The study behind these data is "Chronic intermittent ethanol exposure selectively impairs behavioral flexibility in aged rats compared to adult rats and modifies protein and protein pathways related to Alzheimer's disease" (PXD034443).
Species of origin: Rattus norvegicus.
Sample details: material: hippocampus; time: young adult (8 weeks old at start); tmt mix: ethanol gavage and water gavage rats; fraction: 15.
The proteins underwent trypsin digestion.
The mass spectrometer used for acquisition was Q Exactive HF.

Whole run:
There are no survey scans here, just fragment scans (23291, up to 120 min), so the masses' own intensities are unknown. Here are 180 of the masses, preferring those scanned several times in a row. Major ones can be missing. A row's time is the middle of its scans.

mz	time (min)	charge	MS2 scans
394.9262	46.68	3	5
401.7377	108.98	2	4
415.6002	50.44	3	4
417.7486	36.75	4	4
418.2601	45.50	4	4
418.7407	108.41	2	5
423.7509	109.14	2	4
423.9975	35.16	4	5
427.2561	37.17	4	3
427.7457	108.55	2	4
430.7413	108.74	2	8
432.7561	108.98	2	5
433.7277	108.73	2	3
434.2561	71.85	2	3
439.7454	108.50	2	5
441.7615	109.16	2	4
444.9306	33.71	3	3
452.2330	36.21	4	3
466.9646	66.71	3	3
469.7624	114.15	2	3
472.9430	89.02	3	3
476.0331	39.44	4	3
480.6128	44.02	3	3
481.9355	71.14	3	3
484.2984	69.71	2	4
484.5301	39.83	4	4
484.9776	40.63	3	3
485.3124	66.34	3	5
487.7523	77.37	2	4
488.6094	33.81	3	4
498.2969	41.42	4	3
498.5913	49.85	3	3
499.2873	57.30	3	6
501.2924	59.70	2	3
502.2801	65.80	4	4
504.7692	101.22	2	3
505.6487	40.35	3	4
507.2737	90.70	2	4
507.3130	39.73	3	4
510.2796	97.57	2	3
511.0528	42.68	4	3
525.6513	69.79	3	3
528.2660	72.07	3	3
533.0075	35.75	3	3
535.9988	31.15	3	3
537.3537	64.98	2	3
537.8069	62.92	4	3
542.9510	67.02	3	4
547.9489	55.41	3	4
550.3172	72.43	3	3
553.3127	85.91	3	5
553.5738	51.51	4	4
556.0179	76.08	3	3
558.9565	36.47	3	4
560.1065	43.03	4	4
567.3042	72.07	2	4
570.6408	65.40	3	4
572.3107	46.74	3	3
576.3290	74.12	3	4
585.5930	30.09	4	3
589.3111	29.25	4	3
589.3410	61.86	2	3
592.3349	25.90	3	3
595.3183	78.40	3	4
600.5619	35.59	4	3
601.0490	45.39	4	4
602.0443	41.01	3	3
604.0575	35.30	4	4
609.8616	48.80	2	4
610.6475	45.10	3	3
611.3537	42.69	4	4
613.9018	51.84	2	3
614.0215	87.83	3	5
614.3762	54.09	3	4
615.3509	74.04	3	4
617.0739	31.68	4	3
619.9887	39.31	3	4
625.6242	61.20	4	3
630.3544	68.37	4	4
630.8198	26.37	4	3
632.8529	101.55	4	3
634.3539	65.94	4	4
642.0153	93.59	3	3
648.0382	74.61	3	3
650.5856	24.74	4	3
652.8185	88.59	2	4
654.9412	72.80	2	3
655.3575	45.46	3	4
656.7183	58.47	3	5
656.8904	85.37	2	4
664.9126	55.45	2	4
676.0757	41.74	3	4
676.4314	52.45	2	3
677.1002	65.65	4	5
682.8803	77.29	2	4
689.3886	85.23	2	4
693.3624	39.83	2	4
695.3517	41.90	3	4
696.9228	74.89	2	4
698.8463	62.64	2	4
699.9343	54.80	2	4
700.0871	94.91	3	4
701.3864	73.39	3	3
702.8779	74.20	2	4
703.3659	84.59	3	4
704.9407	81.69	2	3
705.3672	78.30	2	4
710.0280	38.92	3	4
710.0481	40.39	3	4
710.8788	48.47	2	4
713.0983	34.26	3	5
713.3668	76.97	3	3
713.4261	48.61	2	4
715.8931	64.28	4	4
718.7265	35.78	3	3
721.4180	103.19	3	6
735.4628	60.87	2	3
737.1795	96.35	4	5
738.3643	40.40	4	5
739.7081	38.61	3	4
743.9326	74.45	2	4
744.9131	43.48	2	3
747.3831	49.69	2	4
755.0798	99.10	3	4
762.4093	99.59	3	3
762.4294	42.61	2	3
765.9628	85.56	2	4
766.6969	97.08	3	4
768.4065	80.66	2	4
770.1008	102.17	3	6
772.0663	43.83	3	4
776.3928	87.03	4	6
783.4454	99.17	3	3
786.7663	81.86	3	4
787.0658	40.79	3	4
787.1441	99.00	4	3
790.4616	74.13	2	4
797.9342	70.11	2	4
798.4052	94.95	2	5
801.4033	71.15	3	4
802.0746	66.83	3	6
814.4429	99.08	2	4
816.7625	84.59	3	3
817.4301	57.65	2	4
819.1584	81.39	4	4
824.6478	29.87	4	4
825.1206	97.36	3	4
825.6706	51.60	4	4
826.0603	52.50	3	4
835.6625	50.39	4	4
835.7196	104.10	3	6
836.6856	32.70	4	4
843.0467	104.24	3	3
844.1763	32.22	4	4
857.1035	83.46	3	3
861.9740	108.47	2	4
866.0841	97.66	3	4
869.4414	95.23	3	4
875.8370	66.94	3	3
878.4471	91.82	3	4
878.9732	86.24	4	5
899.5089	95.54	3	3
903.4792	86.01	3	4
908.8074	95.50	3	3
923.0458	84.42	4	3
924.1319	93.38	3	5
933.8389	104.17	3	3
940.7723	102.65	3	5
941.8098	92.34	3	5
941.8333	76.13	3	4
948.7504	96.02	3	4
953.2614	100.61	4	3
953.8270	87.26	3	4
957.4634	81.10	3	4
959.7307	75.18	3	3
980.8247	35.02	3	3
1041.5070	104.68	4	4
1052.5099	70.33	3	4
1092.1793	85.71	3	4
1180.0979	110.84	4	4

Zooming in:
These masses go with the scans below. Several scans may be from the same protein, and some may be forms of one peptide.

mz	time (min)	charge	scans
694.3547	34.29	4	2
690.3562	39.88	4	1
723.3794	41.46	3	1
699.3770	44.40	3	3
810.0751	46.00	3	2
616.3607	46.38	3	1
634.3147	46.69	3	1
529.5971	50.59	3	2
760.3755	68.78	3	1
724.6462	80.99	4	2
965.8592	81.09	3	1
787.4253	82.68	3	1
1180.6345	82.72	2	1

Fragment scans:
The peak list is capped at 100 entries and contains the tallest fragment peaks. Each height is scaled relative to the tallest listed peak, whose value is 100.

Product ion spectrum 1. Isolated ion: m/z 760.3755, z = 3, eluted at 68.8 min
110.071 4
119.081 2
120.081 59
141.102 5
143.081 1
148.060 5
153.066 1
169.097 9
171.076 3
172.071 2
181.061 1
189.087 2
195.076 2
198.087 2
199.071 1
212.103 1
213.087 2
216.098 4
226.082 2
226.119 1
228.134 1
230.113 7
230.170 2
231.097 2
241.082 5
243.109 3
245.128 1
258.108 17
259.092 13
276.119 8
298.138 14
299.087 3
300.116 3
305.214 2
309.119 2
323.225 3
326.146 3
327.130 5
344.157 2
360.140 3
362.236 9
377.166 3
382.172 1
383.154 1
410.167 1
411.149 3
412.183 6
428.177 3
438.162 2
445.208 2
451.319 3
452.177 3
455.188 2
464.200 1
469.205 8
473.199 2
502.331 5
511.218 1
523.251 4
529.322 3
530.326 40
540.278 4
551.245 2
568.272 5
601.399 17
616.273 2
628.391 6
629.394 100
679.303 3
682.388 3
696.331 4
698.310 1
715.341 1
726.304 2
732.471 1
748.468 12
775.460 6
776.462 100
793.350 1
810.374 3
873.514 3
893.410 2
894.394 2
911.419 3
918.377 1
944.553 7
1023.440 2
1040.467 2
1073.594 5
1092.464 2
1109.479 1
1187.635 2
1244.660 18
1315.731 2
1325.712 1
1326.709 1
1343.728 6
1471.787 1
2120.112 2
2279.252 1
Fragment matches: 148.060 = y1+ +E, 276.119 = y2+ +Q, 377.166 = y3+ +T, 464.200 = y4+ +S, 362.236 = b1+ +[TMTpro]-G, 530.326 = b3+ +PA, 629.394 = b4+ +V, 776.462 = b5+ +F, 873.514 = b6+ +P, 944.553 = b7+ +A, 1073.594 = b8+ +E, 1187.635 = b9+ +N, 1244.660 = b10+ +G, 1343.728 = b11+ +V, 1471.787 = b12+ +Q, 258.108 = y2-H2O+, 259.092 = y2-NH3+, 360.140 = y3-NH3+, 918.377 = y8-H2O+, 1325.712 = b11-H2O+, 1326.709 = b11-NH3+, 502.331 = a3+, 601.399 = a4+, 748.468 = a5+, 1315.731 = a11+, 141.102 = internal PA-CO, 169.097 = internal PA, 171.076 = internal ST-H2O, 172.071 = internal NG, 189.087 = internal ST, 198.087 = internal NT-H2O, 212.103 = internal TQ-H2O, 213.087 = internal TE-H2O, 216.098 = internal NT, 228.134 = internal VQ, 230.113 = internal TQ, 231.097 = internal TE, 243.109 = internal QN, 245.128 = internal FP, 298.138 = internal PAE, 326.146 = internal QNT-H2O, 344.157 = internal QNT, 412.183 = internal PAEN, 445.208 = internal FPAE, 469.205 = internal PAENG, 473.199 = internal QNTE, 568.272 = internal PAENGV, 120.081 = F immonium, 305.214 = intact tag
Candidate peptides: {"[TMTpro]-GPAVFPAENGVQNTESTQE": "99%"}

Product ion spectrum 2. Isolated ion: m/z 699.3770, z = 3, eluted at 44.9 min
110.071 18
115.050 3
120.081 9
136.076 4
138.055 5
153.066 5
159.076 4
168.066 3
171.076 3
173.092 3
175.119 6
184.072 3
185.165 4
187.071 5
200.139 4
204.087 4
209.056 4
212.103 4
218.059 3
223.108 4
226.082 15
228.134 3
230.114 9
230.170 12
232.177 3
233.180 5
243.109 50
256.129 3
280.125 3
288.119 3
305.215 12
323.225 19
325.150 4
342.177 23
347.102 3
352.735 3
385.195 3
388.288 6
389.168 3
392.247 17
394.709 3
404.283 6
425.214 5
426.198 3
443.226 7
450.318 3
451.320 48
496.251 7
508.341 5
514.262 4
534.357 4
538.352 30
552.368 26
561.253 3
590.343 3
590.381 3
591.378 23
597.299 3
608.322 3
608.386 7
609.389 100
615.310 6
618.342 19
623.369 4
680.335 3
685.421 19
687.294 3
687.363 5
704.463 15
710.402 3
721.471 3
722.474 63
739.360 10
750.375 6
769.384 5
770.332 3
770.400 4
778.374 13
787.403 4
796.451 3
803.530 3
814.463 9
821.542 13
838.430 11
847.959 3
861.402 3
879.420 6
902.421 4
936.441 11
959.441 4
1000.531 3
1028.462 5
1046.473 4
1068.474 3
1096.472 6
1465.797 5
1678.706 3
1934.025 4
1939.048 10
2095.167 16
Fragment matches: 451.320 = y1+ +K[TMTpro], 552.368 = y2+ +T, 609.389 = y3+ +G, 722.474 = y4+ +I, 821.542 = y5+ +V, 243.109 = b2+ +NQ, 342.177 = b3+ +V, 443.226 = b4+ +T, 514.262 = b5+ +A, 615.310 = b6+ +T, 902.421 = b9+ +TAD, 959.441 = b10+ +G, 1046.473 = b11+ +S, 534.357 = y2-H2O+, 591.378 = y3-H2O+, 704.463 = y4-H2O+, 352.735 = y4-H2O++, 803.530 = y5-H2O+, 226.082 = b2-NH3+, 325.150 = b3-NH3+, 425.214 = b4-H2O+, 426.198 = b4-NH3+, 496.251 = b5-H2O+, 597.299 = b6-H2O+, 769.384 = b8-H2O+, 1028.462 = b11-H2O+, 159.076 = internal GT, 173.092 = internal TA, 187.071 = internal AD, 200.139 = internal QV-CO, 212.103 = internal TQ-H2O, 228.134 = internal QV, 230.114 = internal TQ, 288.119 = internal TAD, 389.168 = internal TTAD, 305.215 = intact tag
Candidate peptides: {"NQVTATTADGSTQVIGTK[TMTpro]": "99%"}

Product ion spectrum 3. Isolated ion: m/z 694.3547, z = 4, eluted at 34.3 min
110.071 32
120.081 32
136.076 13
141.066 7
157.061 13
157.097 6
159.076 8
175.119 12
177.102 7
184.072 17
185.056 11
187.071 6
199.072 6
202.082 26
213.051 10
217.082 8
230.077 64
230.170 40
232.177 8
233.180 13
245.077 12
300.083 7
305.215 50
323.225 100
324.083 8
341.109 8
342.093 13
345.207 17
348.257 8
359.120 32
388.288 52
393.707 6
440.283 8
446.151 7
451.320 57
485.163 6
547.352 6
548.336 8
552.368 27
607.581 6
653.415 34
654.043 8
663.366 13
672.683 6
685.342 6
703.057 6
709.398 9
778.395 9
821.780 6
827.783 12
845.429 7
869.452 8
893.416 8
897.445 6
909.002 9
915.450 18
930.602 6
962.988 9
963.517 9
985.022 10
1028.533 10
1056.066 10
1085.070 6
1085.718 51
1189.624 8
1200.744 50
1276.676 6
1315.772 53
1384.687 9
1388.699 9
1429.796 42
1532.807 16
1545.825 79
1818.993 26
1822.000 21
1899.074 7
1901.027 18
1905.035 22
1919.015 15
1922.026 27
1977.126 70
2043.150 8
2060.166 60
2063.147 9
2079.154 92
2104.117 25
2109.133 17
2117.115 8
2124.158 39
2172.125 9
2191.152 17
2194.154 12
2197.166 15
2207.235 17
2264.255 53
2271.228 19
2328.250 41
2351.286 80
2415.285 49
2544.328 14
Fragment matches: 451.320 = y1+ +K[TMTpro], 552.368 = y2+ +T, 653.415 = y3+ +T, 1085.718 = y4+ +K[TMTpro], 1200.744 = y5+ +D, 1315.772 = y6+ +D, 1545.825 = y8+ +DD, 230.077 = b2+ +ND, 359.120 = b3+ +E, 446.151 = b4+ +S, 213.051 = b2-NH3+, 341.109 = b3-H2O+, 342.093 = b3-NH3+, 485.163 = b5-H2O+, 202.082 = a2+, 663.366 = internal K[TMTpro]DD, 778.395 = internal K[TMTpro]DDD, 120.081 = F immonium, 305.215 = intact tag
Candidate peptides: {"NDESGFM[Oxidation]K[TMTpro]DDDDK[TMTpro]TTK[TMTpro]": "99%"}

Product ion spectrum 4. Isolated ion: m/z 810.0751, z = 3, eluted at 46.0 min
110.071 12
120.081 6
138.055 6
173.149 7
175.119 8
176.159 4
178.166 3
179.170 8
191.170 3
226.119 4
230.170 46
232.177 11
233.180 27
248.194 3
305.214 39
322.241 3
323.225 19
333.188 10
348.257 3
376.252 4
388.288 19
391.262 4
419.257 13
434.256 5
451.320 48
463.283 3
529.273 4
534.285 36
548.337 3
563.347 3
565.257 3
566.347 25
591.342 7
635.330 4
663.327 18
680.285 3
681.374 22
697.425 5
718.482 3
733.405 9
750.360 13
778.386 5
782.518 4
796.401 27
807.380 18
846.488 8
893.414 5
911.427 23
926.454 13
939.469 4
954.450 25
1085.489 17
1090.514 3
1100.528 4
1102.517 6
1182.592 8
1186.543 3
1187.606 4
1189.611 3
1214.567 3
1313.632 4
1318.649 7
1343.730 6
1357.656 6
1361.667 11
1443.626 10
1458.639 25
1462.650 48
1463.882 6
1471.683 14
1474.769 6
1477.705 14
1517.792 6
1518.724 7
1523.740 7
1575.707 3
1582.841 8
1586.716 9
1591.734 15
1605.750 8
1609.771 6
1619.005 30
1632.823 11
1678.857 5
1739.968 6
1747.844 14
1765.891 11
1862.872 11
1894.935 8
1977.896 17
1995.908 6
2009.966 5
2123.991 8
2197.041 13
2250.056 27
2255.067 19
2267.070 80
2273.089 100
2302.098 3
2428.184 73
Fragment matches: 451.320 = y1+ +K[TMTpro], 566.347 = y2+ +D, 681.374 = y3+ +D, 796.401 = y4+ +D, 911.427 = y5+ +D, 1343.730 = y6+ +K[TMTpro], 1474.769 = y7+ +M, 1678.857 = y9+ +GF, 1765.891 = y10+ +S, 1894.935 = y11+ +E, 2009.966 = y12+ +D, 419.257 = b1+ +[TMTpro]-N, 534.285 = b2+ +D, 663.327 = b3+ +E, 750.360 = b4+ +S, 807.380 = b5+ +G, 954.450 = b6+ +F, 1085.489 = b7+ +M, 1517.792 = b8+ +K[TMTpro], 1632.823 = b9+ +D, 1747.844 = b10+ +D, 1862.872 = b11+ +D, 1977.896 = b12+ +D, 548.337 = y2-H2O+, 778.386 = y4-H2O+, 893.414 = y5-H2O+, 391.262 = a1+, 635.330 = a3+, 926.454 = a6+, 120.081 = F immonium, 305.214 = intact tag
Candidate peptides: {"[TMTpro]-NDESGFMK[TMTpro]DDDDK[TMTpro]": "99%"}

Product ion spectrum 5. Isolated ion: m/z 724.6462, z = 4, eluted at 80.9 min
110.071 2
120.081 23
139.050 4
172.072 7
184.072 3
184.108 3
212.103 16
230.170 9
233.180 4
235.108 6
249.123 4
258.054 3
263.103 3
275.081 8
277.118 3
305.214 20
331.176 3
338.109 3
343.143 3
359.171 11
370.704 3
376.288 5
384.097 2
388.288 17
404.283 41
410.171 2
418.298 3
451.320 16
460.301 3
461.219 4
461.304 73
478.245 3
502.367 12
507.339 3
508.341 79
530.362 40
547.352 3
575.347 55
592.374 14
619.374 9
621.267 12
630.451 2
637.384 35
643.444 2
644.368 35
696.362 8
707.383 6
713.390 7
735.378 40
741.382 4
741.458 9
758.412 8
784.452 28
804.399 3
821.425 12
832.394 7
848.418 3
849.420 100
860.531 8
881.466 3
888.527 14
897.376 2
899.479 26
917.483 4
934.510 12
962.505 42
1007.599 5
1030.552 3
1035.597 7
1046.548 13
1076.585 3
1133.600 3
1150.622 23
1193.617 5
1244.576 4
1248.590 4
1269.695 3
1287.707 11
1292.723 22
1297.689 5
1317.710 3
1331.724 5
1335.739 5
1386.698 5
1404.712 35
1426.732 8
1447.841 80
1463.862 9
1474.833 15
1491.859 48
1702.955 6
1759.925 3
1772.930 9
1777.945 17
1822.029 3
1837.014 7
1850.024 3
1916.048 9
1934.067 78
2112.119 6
Fragment matches: 451.320 = y1+ +K[TMTpro], 508.341 = y2+ +G, 637.384 = y3+ +E, 784.452 = y4+ +F, 899.479 = y5+ +D, 1046.548 = y6+ +F, 1193.617 = y7+ +F, 1404.712 = y9+ +PN, 1837.014 = y10+ +K[TMTpro], 1934.067 = y11+ +P, 404.283 = b1+ +[TMTpro]-V, 461.304 = b2+ +G, 575.347 = b3+ +N, 735.378 = b4+ +C[Carbamidomethyl], 849.420 = b5+ +N, 962.505 = b6+ +I, 1491.859 = b8+ +PK[TMTpro], 1702.955 = b10+ +PN, 1850.024 = b11+ +F, 2112.119 = b13+ +FD, 619.374 = y3-H2O+, 881.466 = y5-H2O+, 1386.698 = y9-H2O+, 1916.048 = y11-H2O+, 832.394 = b5-NH3+, 1474.833 = b8-NH3+, 376.288 = a1+, 547.352 = a3+, 707.383 = a4+, 821.425 = a5+, 934.510 = a6+, 1463.862 = a8+, 1822.029 = a11+, 172.072 = internal GN, 184.108 = internal PN-CO, 212.103 = internal PN, 235.108 = internal FD-CO, 249.123 = internal FE-CO, 263.103 = internal FD, 275.081 = internal NC[Carbamidomethyl], 277.118 = internal FE, 359.171 = internal PNF, 410.171 = internal FFD, 502.367 = internal PK[TMTpro]-CO, 530.362 = internal PK[TMTpro], 621.267 = internal PNFFD, 643.444 = internal IPK[TMTpro], 741.458 = internal PK[TMTpro]PN, 888.527 = internal PK[TMTpro]PNF, 1035.597 = internal PK[TMTpro]PNFF, 120.081 = F immonium, 305.214 = intact tag
Candidate peptides: {"[TMTpro]-VGNC[Carbamidomethyl]NIPK[TMTpro]PNFFDFEGK[TMTpro]": "99%"}

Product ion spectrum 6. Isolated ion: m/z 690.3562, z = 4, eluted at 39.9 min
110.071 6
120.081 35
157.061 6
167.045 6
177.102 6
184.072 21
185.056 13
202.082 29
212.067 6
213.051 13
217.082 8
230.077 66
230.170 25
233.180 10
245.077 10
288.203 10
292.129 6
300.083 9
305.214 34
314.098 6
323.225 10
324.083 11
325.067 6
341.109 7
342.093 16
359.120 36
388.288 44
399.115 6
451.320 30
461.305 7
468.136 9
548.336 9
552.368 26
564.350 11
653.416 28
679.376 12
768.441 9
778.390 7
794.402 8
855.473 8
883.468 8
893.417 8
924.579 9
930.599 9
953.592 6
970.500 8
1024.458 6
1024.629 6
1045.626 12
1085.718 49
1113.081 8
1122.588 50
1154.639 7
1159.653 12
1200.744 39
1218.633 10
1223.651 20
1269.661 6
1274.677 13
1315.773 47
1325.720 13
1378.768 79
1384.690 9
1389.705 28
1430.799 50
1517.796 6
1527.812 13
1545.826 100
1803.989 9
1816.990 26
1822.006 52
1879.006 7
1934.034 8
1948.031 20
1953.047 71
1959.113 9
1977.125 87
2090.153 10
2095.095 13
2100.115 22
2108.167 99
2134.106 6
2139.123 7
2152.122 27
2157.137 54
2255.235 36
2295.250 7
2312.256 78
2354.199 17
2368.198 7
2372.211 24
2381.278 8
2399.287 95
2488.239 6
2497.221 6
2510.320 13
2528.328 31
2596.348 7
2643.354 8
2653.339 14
Relative to scan 3, this peptide measures about 15.99 Da lighter. Recurring here: that scan's b3+, y1+, y2+, y3+, y4+, y5+, y6+ and y8+.
Fragment matches: 451.320 = y1+ +K[TMTpro], 552.368 = y2+ +T, 653.416 = y3+ +T, 1085.718 = y4+ +K[TMTpro], 1200.744 = y5+ +D, 1315.773 = y6+ +D, 1430.799 = y7+ +D, 1545.826 = y8+ +D, 230.077 = b2+ +ND, 359.120 = b3+ +E, 1527.812 = y8-H2O+, 2295.250 = y12-H2O+, 212.067 = b2-H2O+, 213.051 = b2-NH3+, 341.109 = b3-H2O+, 342.093 = b3-NH3+, 202.082 = a2+, 292.129 = internal SGF, 679.376 = internal MK[TMTpro]D, 768.441 = internal GFMK[TMTpro], 778.390 = internal K[TMTpro]DDD, 794.402 = internal MK[TMTpro]DD, 120.081 = F immonium, 305.214 = intact tag
Candidate peptides: {"NDESGFMK[TMTpro]DDDDK[TMTpro]TTK[TMTpro]": "99%"}

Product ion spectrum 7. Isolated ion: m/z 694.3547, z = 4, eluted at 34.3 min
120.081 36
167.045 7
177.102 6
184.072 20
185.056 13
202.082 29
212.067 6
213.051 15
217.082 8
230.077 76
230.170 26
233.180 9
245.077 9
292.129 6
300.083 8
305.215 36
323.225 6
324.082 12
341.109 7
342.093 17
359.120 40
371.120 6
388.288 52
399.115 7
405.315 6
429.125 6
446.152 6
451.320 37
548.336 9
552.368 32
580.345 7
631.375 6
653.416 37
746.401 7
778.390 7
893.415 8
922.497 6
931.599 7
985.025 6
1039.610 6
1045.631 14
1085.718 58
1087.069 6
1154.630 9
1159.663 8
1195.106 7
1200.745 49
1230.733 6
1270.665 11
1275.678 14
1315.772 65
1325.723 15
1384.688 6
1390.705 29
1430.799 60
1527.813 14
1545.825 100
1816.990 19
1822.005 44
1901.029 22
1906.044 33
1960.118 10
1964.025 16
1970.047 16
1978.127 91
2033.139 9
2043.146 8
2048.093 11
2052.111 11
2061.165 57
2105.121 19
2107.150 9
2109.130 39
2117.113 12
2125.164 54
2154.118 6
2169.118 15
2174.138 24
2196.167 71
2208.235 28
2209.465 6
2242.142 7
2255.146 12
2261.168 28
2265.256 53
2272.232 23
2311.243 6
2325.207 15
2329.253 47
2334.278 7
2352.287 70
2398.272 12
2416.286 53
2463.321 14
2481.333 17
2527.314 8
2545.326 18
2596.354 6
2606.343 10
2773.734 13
Same precursor as scan 3 and at about the same time. Shared peaks include that scan's b4+, y1+, y2+, y3+, y4+, y5+, y6+ and y8+.
Fragment matches: 451.320 = y1+ +K[TMTpro], 552.368 = y2+ +T, 653.416 = y3+ +T, 1085.718 = y4+ +K[TMTpro], 1200.745 = y5+ +D, 1315.772 = y6+ +D, 1430.799 = y7+ +D, 1545.825 = y8+ +D, 1978.127 = y9+ +K[TMTpro], 2125.164 = y10+ +M[Oxidation], 2272.232 = y11+ +F, 2329.253 = y12+ +G, 2416.286 = y13+ +S, 2545.326 = y14+ +E, 230.077 = b2+ +ND, 359.120 = b3+ +E, 446.152 = b4+ +S, 1527.813 = y8-H2O+, 1960.118 = y9-H2O+, 2061.165 = y10-CH4SO+, 2107.150 = y10-H2O+, 2208.235 = y11-CH4SO+, 2265.256 = y12-CH4SO+, 2311.243 = y12-H2O+, 2352.287 = y13-CH4SO+, 2398.272 = y13-H2O+, 2481.333 = y14-CH4SO+, 2527.314 = y14-H2O+, 2596.354 = y15-CH4SO+, 212.067 = b2-H2O+, 213.051 = b2-NH3+, 341.109 = b3-H2O+, 342.093 = b3-NH3+, 429.125 = b4-NH3+, 202.082 = a2+, 217.082 = internal ES, 245.077 = internal DE, 292.129 = internal SGF, 548.336 = internal K[TMTpro]D, 580.345 = internal M[Oxidation]K[TMTpro], 778.390 = internal K[TMTpro]DDD, 120.081 = F immonium, 305.215 = intact tag
Candidate peptides: {"NDESGFM[Oxidation]K[TMTpro]DDDDK[TMTpro]TTK[TMTpro]": "99%"}

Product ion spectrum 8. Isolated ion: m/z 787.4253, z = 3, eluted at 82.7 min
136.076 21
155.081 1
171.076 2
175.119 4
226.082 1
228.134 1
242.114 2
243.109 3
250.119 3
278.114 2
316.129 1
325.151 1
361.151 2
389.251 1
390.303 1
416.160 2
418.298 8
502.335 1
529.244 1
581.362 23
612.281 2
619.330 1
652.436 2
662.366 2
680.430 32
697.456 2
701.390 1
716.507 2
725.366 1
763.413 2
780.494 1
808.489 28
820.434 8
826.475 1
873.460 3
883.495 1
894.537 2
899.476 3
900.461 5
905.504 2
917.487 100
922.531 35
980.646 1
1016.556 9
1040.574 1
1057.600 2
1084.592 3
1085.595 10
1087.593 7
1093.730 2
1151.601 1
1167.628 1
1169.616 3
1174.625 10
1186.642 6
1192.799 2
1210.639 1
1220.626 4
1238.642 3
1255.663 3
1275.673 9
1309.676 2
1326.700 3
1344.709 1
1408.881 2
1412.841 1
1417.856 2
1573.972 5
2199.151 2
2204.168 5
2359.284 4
Fragment matches: 175.119 = y1+ +R, 389.251 = y3+ +TI, 502.335 = y4+ +L, 662.366 = y5+ +C[Carbamidomethyl], 763.413 = y6+ +T, 820.434 = y7+ +G, 917.487 = y8+ +P, 1016.556 = y9+ +V, 1087.593 = y10+ +A, 1174.625 = y11+ +S, 1275.673 = y12+ +T, 418.298 = b1+ +[TMTpro]-L, 581.362 = b2+ +Y, 680.430 = b3+ +V, 808.489 = b4+ +Q, 922.531 = b5+ +N, 1085.595 = b6+ +Y, 1186.642 = b7+ +T, 1344.709 = b9+ +SA, 899.476 = y8-H2O+, 900.461 = y8-NH3+, 905.504 = b5-NH3+, 1169.616 = b7-NH3+, 1255.663 = b8-H2O+, 1326.700 = b9-H2O+, 390.303 = a1+, 652.436 = a3+, 780.494 = a4+, 894.537 = a5+, 1057.600 = a6+, 155.081 = internal PG, 228.134 = internal VQ, 243.109 = internal QN, 250.119 = internal NY-CO, 278.114 = internal NY, 416.160 = internal PGTC[Carbamidomethyl], 529.244 = internal PGTC[Carbamidomethyl]L, 136.076 = Y immonium
Candidate peptides: {"[TMTpro]-LYVQNYTSAVPGTC[Carbamidomethyl]LTIR": "99%"}

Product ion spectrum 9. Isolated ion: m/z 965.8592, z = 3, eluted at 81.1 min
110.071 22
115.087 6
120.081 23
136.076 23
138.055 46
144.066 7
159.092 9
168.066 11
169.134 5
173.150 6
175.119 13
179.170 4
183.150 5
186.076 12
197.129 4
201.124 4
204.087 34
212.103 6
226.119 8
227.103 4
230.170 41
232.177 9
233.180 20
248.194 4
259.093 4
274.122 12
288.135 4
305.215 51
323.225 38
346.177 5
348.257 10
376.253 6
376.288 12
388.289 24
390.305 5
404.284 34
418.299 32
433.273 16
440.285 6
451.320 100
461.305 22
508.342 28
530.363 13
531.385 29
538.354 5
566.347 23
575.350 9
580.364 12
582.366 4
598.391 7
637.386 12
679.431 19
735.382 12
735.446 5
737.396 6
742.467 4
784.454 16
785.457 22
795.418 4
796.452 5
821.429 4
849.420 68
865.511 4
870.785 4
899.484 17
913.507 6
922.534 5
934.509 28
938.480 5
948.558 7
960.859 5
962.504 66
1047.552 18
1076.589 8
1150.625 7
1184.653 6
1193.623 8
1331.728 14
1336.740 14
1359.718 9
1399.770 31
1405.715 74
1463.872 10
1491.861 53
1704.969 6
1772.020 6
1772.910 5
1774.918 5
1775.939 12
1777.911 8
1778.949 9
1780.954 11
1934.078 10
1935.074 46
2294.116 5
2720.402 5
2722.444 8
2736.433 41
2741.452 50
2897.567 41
The same neutral mass as scan 5, in a different charge state and at about the same time. Shared peaks include scan 5's b8+, y1+, y2+, y3+, y4+, y5+, y7+ and y11+.
Fragment matches: 451.320 = y1+ +K[TMTpro], 508.342 = y2+ +G, 637.386 = y3+ +E, 784.454 = y4+ +F, 899.484 = y5+ +D, 1193.623 = y7+ +FF, 1934.078 = y11+, 404.284 = b1+ +[TMTpro]-V, 461.305 = b2+ +G, 575.350 = b3+ +N, 735.382 = b4+ +C[Carbamidomethyl], 849.420 = b5+ +N, 962.504 = b6+ +I, 1491.861 = b8+ +PK[TMTpro], 1047.552 = b13-H2O++, 376.288 = a1+, 821.429 = a5+, 934.509 = a6+, 1463.872 = a8+, 120.081 = F immonium, 305.215 = intact tag
Candidate peptides: {"[TMTpro]-VGNC[Carbamidomethyl]NIPK[TMTpro]PNFFDFEGK[TMTpro]": "99%"}

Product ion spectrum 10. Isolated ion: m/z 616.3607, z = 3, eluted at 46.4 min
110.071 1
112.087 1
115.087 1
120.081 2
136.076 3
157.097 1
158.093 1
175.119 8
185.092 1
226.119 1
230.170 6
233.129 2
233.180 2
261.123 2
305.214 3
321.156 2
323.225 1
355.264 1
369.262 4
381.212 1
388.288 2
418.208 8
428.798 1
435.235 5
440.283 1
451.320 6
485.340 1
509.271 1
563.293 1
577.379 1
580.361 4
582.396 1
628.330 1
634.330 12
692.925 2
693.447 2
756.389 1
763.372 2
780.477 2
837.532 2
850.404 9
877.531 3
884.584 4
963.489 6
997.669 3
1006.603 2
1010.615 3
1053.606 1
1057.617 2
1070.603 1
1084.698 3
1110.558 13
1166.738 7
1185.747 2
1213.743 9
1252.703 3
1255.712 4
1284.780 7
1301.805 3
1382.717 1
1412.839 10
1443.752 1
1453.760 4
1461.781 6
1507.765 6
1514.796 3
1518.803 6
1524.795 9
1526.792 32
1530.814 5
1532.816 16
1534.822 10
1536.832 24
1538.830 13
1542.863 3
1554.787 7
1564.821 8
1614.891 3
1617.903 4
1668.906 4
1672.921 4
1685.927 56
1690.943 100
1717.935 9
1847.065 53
Fragment matches: 175.119 = y1+ +R, 435.235 = y3+ +PY, 563.293 = y4+ +Q, 634.330 = y5+ +A, 763.372 = y6+ +E, 850.404 = y7+ +S, 963.489 = y8+ +I, 1110.558 = y9+ +F, 369.262 = b1++ +[TMTpro]-K[TMTpro], 884.584 = b2+ +F, 997.669 = b3+ +I, 1084.698 = b4+ +S, 1213.743 = b5+ +E, 1284.780 = b6+ +A, 1412.839 = b7+ +Q, 158.093 = y1-NH3+, 321.156 = y2-NH3+, 418.208 = y3-NH3+, 1185.747 = a5+, 1847.065 = prec+, 112.087 = R-NH3 immonium, 120.081 = F immonium, 136.076 = Y immonium, 305.214 = intact tag
Candidate peptides: {"[TMTpro]-K[TMTpro]FISEAQPYR": "99%"}

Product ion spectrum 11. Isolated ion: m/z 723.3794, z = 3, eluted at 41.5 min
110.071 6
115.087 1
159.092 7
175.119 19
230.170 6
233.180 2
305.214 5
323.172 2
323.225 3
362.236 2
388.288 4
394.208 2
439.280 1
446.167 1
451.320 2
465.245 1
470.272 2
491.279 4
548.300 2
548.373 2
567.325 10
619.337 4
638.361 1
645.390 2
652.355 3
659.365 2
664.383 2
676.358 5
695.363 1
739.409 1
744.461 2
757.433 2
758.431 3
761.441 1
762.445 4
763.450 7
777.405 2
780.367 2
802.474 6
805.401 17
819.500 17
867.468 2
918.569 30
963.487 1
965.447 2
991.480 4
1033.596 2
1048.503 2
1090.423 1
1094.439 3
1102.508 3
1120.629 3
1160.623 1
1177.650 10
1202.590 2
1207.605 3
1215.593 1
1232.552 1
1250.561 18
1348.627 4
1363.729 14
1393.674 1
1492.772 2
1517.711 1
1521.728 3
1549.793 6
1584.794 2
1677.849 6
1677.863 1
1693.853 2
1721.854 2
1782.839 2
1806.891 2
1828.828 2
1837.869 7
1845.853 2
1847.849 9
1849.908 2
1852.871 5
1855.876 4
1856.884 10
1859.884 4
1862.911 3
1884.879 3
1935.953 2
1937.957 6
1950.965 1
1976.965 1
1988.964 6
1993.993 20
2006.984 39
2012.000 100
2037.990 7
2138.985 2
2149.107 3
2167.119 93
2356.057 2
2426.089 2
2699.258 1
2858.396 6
Fragment matches: 175.119 = y1+ +R, 819.500 = y4+ +PK[TMTpro]D, 918.569 = y5+ +V, 1033.596 = y6+ +D, 1120.629 = y7+ +S, 1177.650 = y8+ +G, 1363.729 = y9+ +W, 1492.772 = y10+ +E, 1549.793 = y11+ +G, 1677.849 = y13+ +GA, 1806.891 = y14+ +E, 362.236 = b1+ +[TMTpro]-G, 491.279 = b2+ +E, 548.300 = b3+ +G, 619.337 = b4+ +A, 676.358 = b5+ +G, 805.401 = b6+ +E, 991.480 = b7+ +W, 1048.503 = b8+ +G, 1250.561 = b10+ +SD, 802.474 = y4-NH3+, 1160.623 = y8-NH3+, 1232.552 = b10-H2O+, 777.405 = a6+, 963.487 = a7+, 446.167 = internal WGSD, 645.390 = internal PK[TMTpro]D, 744.461 = internal DVPK[TMTpro], 159.092 = W immonium, 305.214 = intact tag
Candidate peptides: {"[TMTpro]-GEGAGEWGSDVPK[TMTpro]DR": "99%"}

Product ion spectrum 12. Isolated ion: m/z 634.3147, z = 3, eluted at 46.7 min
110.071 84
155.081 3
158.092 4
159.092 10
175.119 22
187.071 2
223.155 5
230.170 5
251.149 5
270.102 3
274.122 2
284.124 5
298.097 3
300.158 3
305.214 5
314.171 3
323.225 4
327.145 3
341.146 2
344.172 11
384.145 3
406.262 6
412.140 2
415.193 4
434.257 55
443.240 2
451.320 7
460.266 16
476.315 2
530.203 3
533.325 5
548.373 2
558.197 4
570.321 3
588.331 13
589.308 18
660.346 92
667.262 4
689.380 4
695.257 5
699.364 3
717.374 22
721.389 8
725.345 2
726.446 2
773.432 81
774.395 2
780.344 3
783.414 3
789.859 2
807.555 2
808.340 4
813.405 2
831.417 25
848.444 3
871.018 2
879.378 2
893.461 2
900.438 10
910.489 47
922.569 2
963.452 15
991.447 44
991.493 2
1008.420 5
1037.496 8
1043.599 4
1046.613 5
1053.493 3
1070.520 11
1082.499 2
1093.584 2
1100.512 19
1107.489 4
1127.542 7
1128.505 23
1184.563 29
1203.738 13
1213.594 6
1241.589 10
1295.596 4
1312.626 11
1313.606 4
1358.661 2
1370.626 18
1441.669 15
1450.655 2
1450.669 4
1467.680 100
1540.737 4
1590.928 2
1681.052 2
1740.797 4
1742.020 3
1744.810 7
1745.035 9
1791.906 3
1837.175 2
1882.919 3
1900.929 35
Fragment matches: 175.119 = y1+ +R, 460.266 = y3+ +VW, 589.308 = y4+ +E, 660.346 = y5+ +A, 773.432 = y6+ +L, 910.489 = y7+ +H, 1070.520 = y8+ +C[Carbamidomethyl], 1127.542 = y9+ +G, 1184.563 = y10+ +G, 1313.606 = y11+ +E, 1370.626 = y12+ +G, 1467.680 = y13+ +P, 434.257 = b1+ +[TMTpro]-E, 588.331 = b3+ +PG, 717.374 = b4+ +E, 774.395 = b5+ +G, 831.417 = b6+ +G, 991.447 = b7+ +C[Carbamidomethyl], 1128.505 = b8+ +H, 1241.589 = b9+ +L, 1312.626 = b10+ +A, 1441.669 = b11+ +E, 1540.737 = b12+ +V, 158.092 = y1-NH3+, 344.172 = y2-NH3+, 443.240 = y3-NH3+, 893.461 = y7-NH3+, 1053.493 = y8-NH3+, 1295.596 = y11-H2O+, 1450.655 = y13-NH3+, 725.345 = y13-H2O++, 570.321 = b3-H2O+, 699.364 = b4-H2O+, 813.405 = b6-H2O+, 406.262 = a1+, 689.380 = a4+, 963.452 = a7+, 1100.512 = a8+, 1213.594 = a9+, 1900.929 = prec+, 155.081 = internal PG, 187.071 = internal GE, 223.155 = internal HL-CO, 251.149 = internal HL, 270.102 = internal C[Carbamidomethyl]H-CO, 284.124 = internal PGE, 298.097 = internal C[Carbamidomethyl]H, 300.158 = internal AEV, 314.171 = internal LAE, 341.146 = internal PGEG, 412.140 = internal GGC[Carbamidomethyl]H, 558.197 = internal PGEGGC[Carbamidomethyl], 110.071 = H immonium, 159.092 = W immonium, 305.214 = intact tag
Candidate peptides: {"[TMTpro]-EPGEGGC[Carbamidomethyl]HLAEVWR": "99%"}

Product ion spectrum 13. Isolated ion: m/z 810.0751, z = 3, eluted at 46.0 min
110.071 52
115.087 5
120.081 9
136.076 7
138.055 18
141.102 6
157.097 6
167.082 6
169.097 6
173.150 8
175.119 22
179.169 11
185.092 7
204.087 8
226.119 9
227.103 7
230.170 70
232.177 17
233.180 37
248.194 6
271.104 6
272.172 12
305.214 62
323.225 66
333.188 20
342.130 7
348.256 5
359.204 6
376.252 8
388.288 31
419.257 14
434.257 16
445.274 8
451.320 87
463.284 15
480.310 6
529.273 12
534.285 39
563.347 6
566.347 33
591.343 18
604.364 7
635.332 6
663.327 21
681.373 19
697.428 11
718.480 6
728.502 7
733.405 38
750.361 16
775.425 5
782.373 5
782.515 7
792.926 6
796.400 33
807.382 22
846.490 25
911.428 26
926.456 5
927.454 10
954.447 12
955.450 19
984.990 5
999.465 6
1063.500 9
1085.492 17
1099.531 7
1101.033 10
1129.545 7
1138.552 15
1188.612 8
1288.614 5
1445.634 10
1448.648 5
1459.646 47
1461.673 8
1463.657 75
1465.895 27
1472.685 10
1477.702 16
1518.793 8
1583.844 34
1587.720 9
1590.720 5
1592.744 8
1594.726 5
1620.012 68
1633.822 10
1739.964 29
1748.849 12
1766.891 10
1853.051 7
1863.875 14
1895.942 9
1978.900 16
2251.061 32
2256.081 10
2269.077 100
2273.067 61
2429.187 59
Same precursor as scan 4 and at about the same time. Shared peaks include that scan's b5+, b6+, b7+, y1+, y2+, y3+, y4+ and y5+.
Fragment matches: 451.320 = y1+ +K[TMTpro], 566.347 = y2+ +D, 681.373 = y3+ +D, 796.400 = y4+ +D, 911.428 = y5+ +D, 419.257 = b1+ +[TMTpro]-N, 534.285 = b2+ +D, 663.327 = b3+ +E, 750.361 = b4+ +S, 807.382 = b5+ +G, 954.447 = b6+ +F, 1085.492 = b7+ +M, 635.332 = a3+, 926.456 = a6+, 120.081 = F immonium, 305.214 = intact tag
Candidate peptides: {"[TMTpro]-NDESGFMK[TMTpro]DDDDK[TMTpro]": "99%"}

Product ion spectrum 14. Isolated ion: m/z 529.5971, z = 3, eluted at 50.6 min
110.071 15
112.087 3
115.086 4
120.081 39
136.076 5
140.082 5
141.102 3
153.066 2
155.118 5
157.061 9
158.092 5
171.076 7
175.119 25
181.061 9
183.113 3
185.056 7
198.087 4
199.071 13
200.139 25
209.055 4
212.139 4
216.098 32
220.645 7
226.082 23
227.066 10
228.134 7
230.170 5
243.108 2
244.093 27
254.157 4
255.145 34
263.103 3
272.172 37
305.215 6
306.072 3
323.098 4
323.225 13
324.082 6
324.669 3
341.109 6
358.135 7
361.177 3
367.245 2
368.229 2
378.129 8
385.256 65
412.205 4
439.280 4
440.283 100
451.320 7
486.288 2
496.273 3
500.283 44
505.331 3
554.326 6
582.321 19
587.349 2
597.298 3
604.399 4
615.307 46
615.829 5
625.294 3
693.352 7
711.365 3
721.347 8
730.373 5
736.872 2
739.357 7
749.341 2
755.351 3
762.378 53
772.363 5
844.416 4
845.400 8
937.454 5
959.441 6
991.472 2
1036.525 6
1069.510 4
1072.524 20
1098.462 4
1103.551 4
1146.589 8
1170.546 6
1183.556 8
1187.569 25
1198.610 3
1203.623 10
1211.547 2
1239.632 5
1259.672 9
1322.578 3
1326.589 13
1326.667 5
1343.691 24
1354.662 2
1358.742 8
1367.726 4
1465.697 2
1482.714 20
Fragment matches: 175.119 = y1+ +R, 272.172 = y2+ +P, 385.256 = y3+ +I, 500.283 = y4+ +D, 615.307 = y5+ +D, 762.378 = y6+ +F, 158.092 = y1-NH3+, 255.145 = y2-NH3+, 367.245 = y3-H2O+, 368.229 = y3-NH3+, 597.298 = y5-H2O+, 378.129 = internal FDD, 112.087 = R-NH3 immonium, 120.081 = F immonium, 136.076 = Y immonium, 305.215 = intact tag
Candidate peptides: {"[TMTpro]-NENYFDDIPR": "99%"}

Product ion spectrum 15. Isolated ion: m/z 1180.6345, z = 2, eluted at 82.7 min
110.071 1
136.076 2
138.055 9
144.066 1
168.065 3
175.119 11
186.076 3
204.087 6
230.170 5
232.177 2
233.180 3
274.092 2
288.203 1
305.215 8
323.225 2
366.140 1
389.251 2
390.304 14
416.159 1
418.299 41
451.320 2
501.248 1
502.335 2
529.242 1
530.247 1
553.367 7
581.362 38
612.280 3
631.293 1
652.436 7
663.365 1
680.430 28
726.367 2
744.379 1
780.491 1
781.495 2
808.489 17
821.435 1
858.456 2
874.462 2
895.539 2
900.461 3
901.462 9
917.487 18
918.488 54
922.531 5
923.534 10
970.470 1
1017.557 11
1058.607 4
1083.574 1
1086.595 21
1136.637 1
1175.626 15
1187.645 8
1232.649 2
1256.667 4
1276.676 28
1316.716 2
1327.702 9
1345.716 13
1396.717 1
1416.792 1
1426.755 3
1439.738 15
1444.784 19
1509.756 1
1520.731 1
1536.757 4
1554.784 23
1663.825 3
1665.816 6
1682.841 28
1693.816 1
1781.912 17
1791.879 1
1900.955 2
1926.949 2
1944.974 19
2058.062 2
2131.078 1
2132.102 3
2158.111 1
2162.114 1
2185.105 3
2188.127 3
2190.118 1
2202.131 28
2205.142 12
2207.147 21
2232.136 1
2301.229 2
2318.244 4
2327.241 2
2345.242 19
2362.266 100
Same neutral mass as scan 8, at another charge and at about the same time. The peaks in common include that scan's b2+, b3+, b4+, b5+, y1+, y3+, y4+ and y8+.
Fragment matches: 175.119 = y1+ +R, 288.203 = y2+ +I, 389.251 = y3+ +T, 502.335 = y4+ +L, 917.487 = y8+, 418.299 = b1+ +[TMTpro]-L, 581.362 = b2+ +Y, 680.430 = b3+ +V, 808.489 = b4+ +Q, 922.531 = b5+ +N, 900.461 = y8-NH3+, 1663.825 = y15-NH3+, 1426.755 = b10-NH3+, 390.304 = a1+, 553.367 = a2+, 652.436 = a3+, 780.491 = a4+, 416.159 = internal PGTC[Carbamidomethyl], 529.242 = internal PGTC[Carbamidomethyl]L, 136.076 = Y immonium, 305.215 = intact tag
Candidate peptides: {"[TMTpro]-LYVQNYTSAVPGTC[Carbamidomethyl]LTIR": "99%"}

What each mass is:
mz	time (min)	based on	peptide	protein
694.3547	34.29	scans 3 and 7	NDESGFM[Oxidation]K[TMTpro]DDDDK[TMTpro]TTK[TMTpro]	Pmch
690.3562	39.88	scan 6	NDESGFMK[TMTpro]DDDDK[TMTpro]TTK[TMTpro]	Pmch
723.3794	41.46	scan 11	[TMTpro]-GEGAGEWGSDVPK[TMTpro]DR	non-specific serine/threonine protein kinase (A6JB87)
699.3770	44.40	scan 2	NQVTATTADGSTQVIGTK[TMTpro]	Dld
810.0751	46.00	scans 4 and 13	[TMTpro]-NDESGFMK[TMTpro]DDDDK[TMTpro]	Pmch
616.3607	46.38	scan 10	[TMTpro]-K[TMTpro]FISEAQPYR	non-specific serine/threonine protein kinase (A6JB87)
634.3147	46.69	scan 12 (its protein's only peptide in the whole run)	[TMTpro]-EPGEGGC[Carbamidomethyl]HLAEVWR	Ppp1r13b (rests on one peptide)
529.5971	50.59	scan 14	[TMTpro]-NENYFDDIPR	Anks1b
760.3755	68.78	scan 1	[TMTpro]-GPAVFPAENGVQNTESTQE	Pmch
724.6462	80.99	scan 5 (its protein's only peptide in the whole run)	[TMTpro]-VGNC[Carbamidomethyl]NIPK[TMTpro]PNFFDFEGK[TMTpro]	Acbd6 (rests on one peptide)
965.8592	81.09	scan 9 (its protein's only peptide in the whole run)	[TMTpro]-VGNC[Carbamidomethyl]NIPK[TMTpro]PNFFDFEGK[TMTpro]	Acbd6 (rests on one peptide)
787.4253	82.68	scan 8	[TMTpro]-LYVQNYTSAVPGTC[Carbamidomethyl]LTIR	Snx27
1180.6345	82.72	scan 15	[TMTpro]-LYVQNYTSAVPGTC[Carbamidomethyl]LTIR	Snx27

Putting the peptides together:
- Scans 1, 3, 4, 6, 7 and 13: 3 peptides of Pro-MCH (Pmch, P14200). These scans cover residues 68-83 and 110-128 of its 165 residues.
- Scans 10 and 11: 2 peptides of non-specific serine/threonine protein kinase (rCG_54042, A6JB87). These scans cover residues 151-160 and 843-857 of its 1234 residues.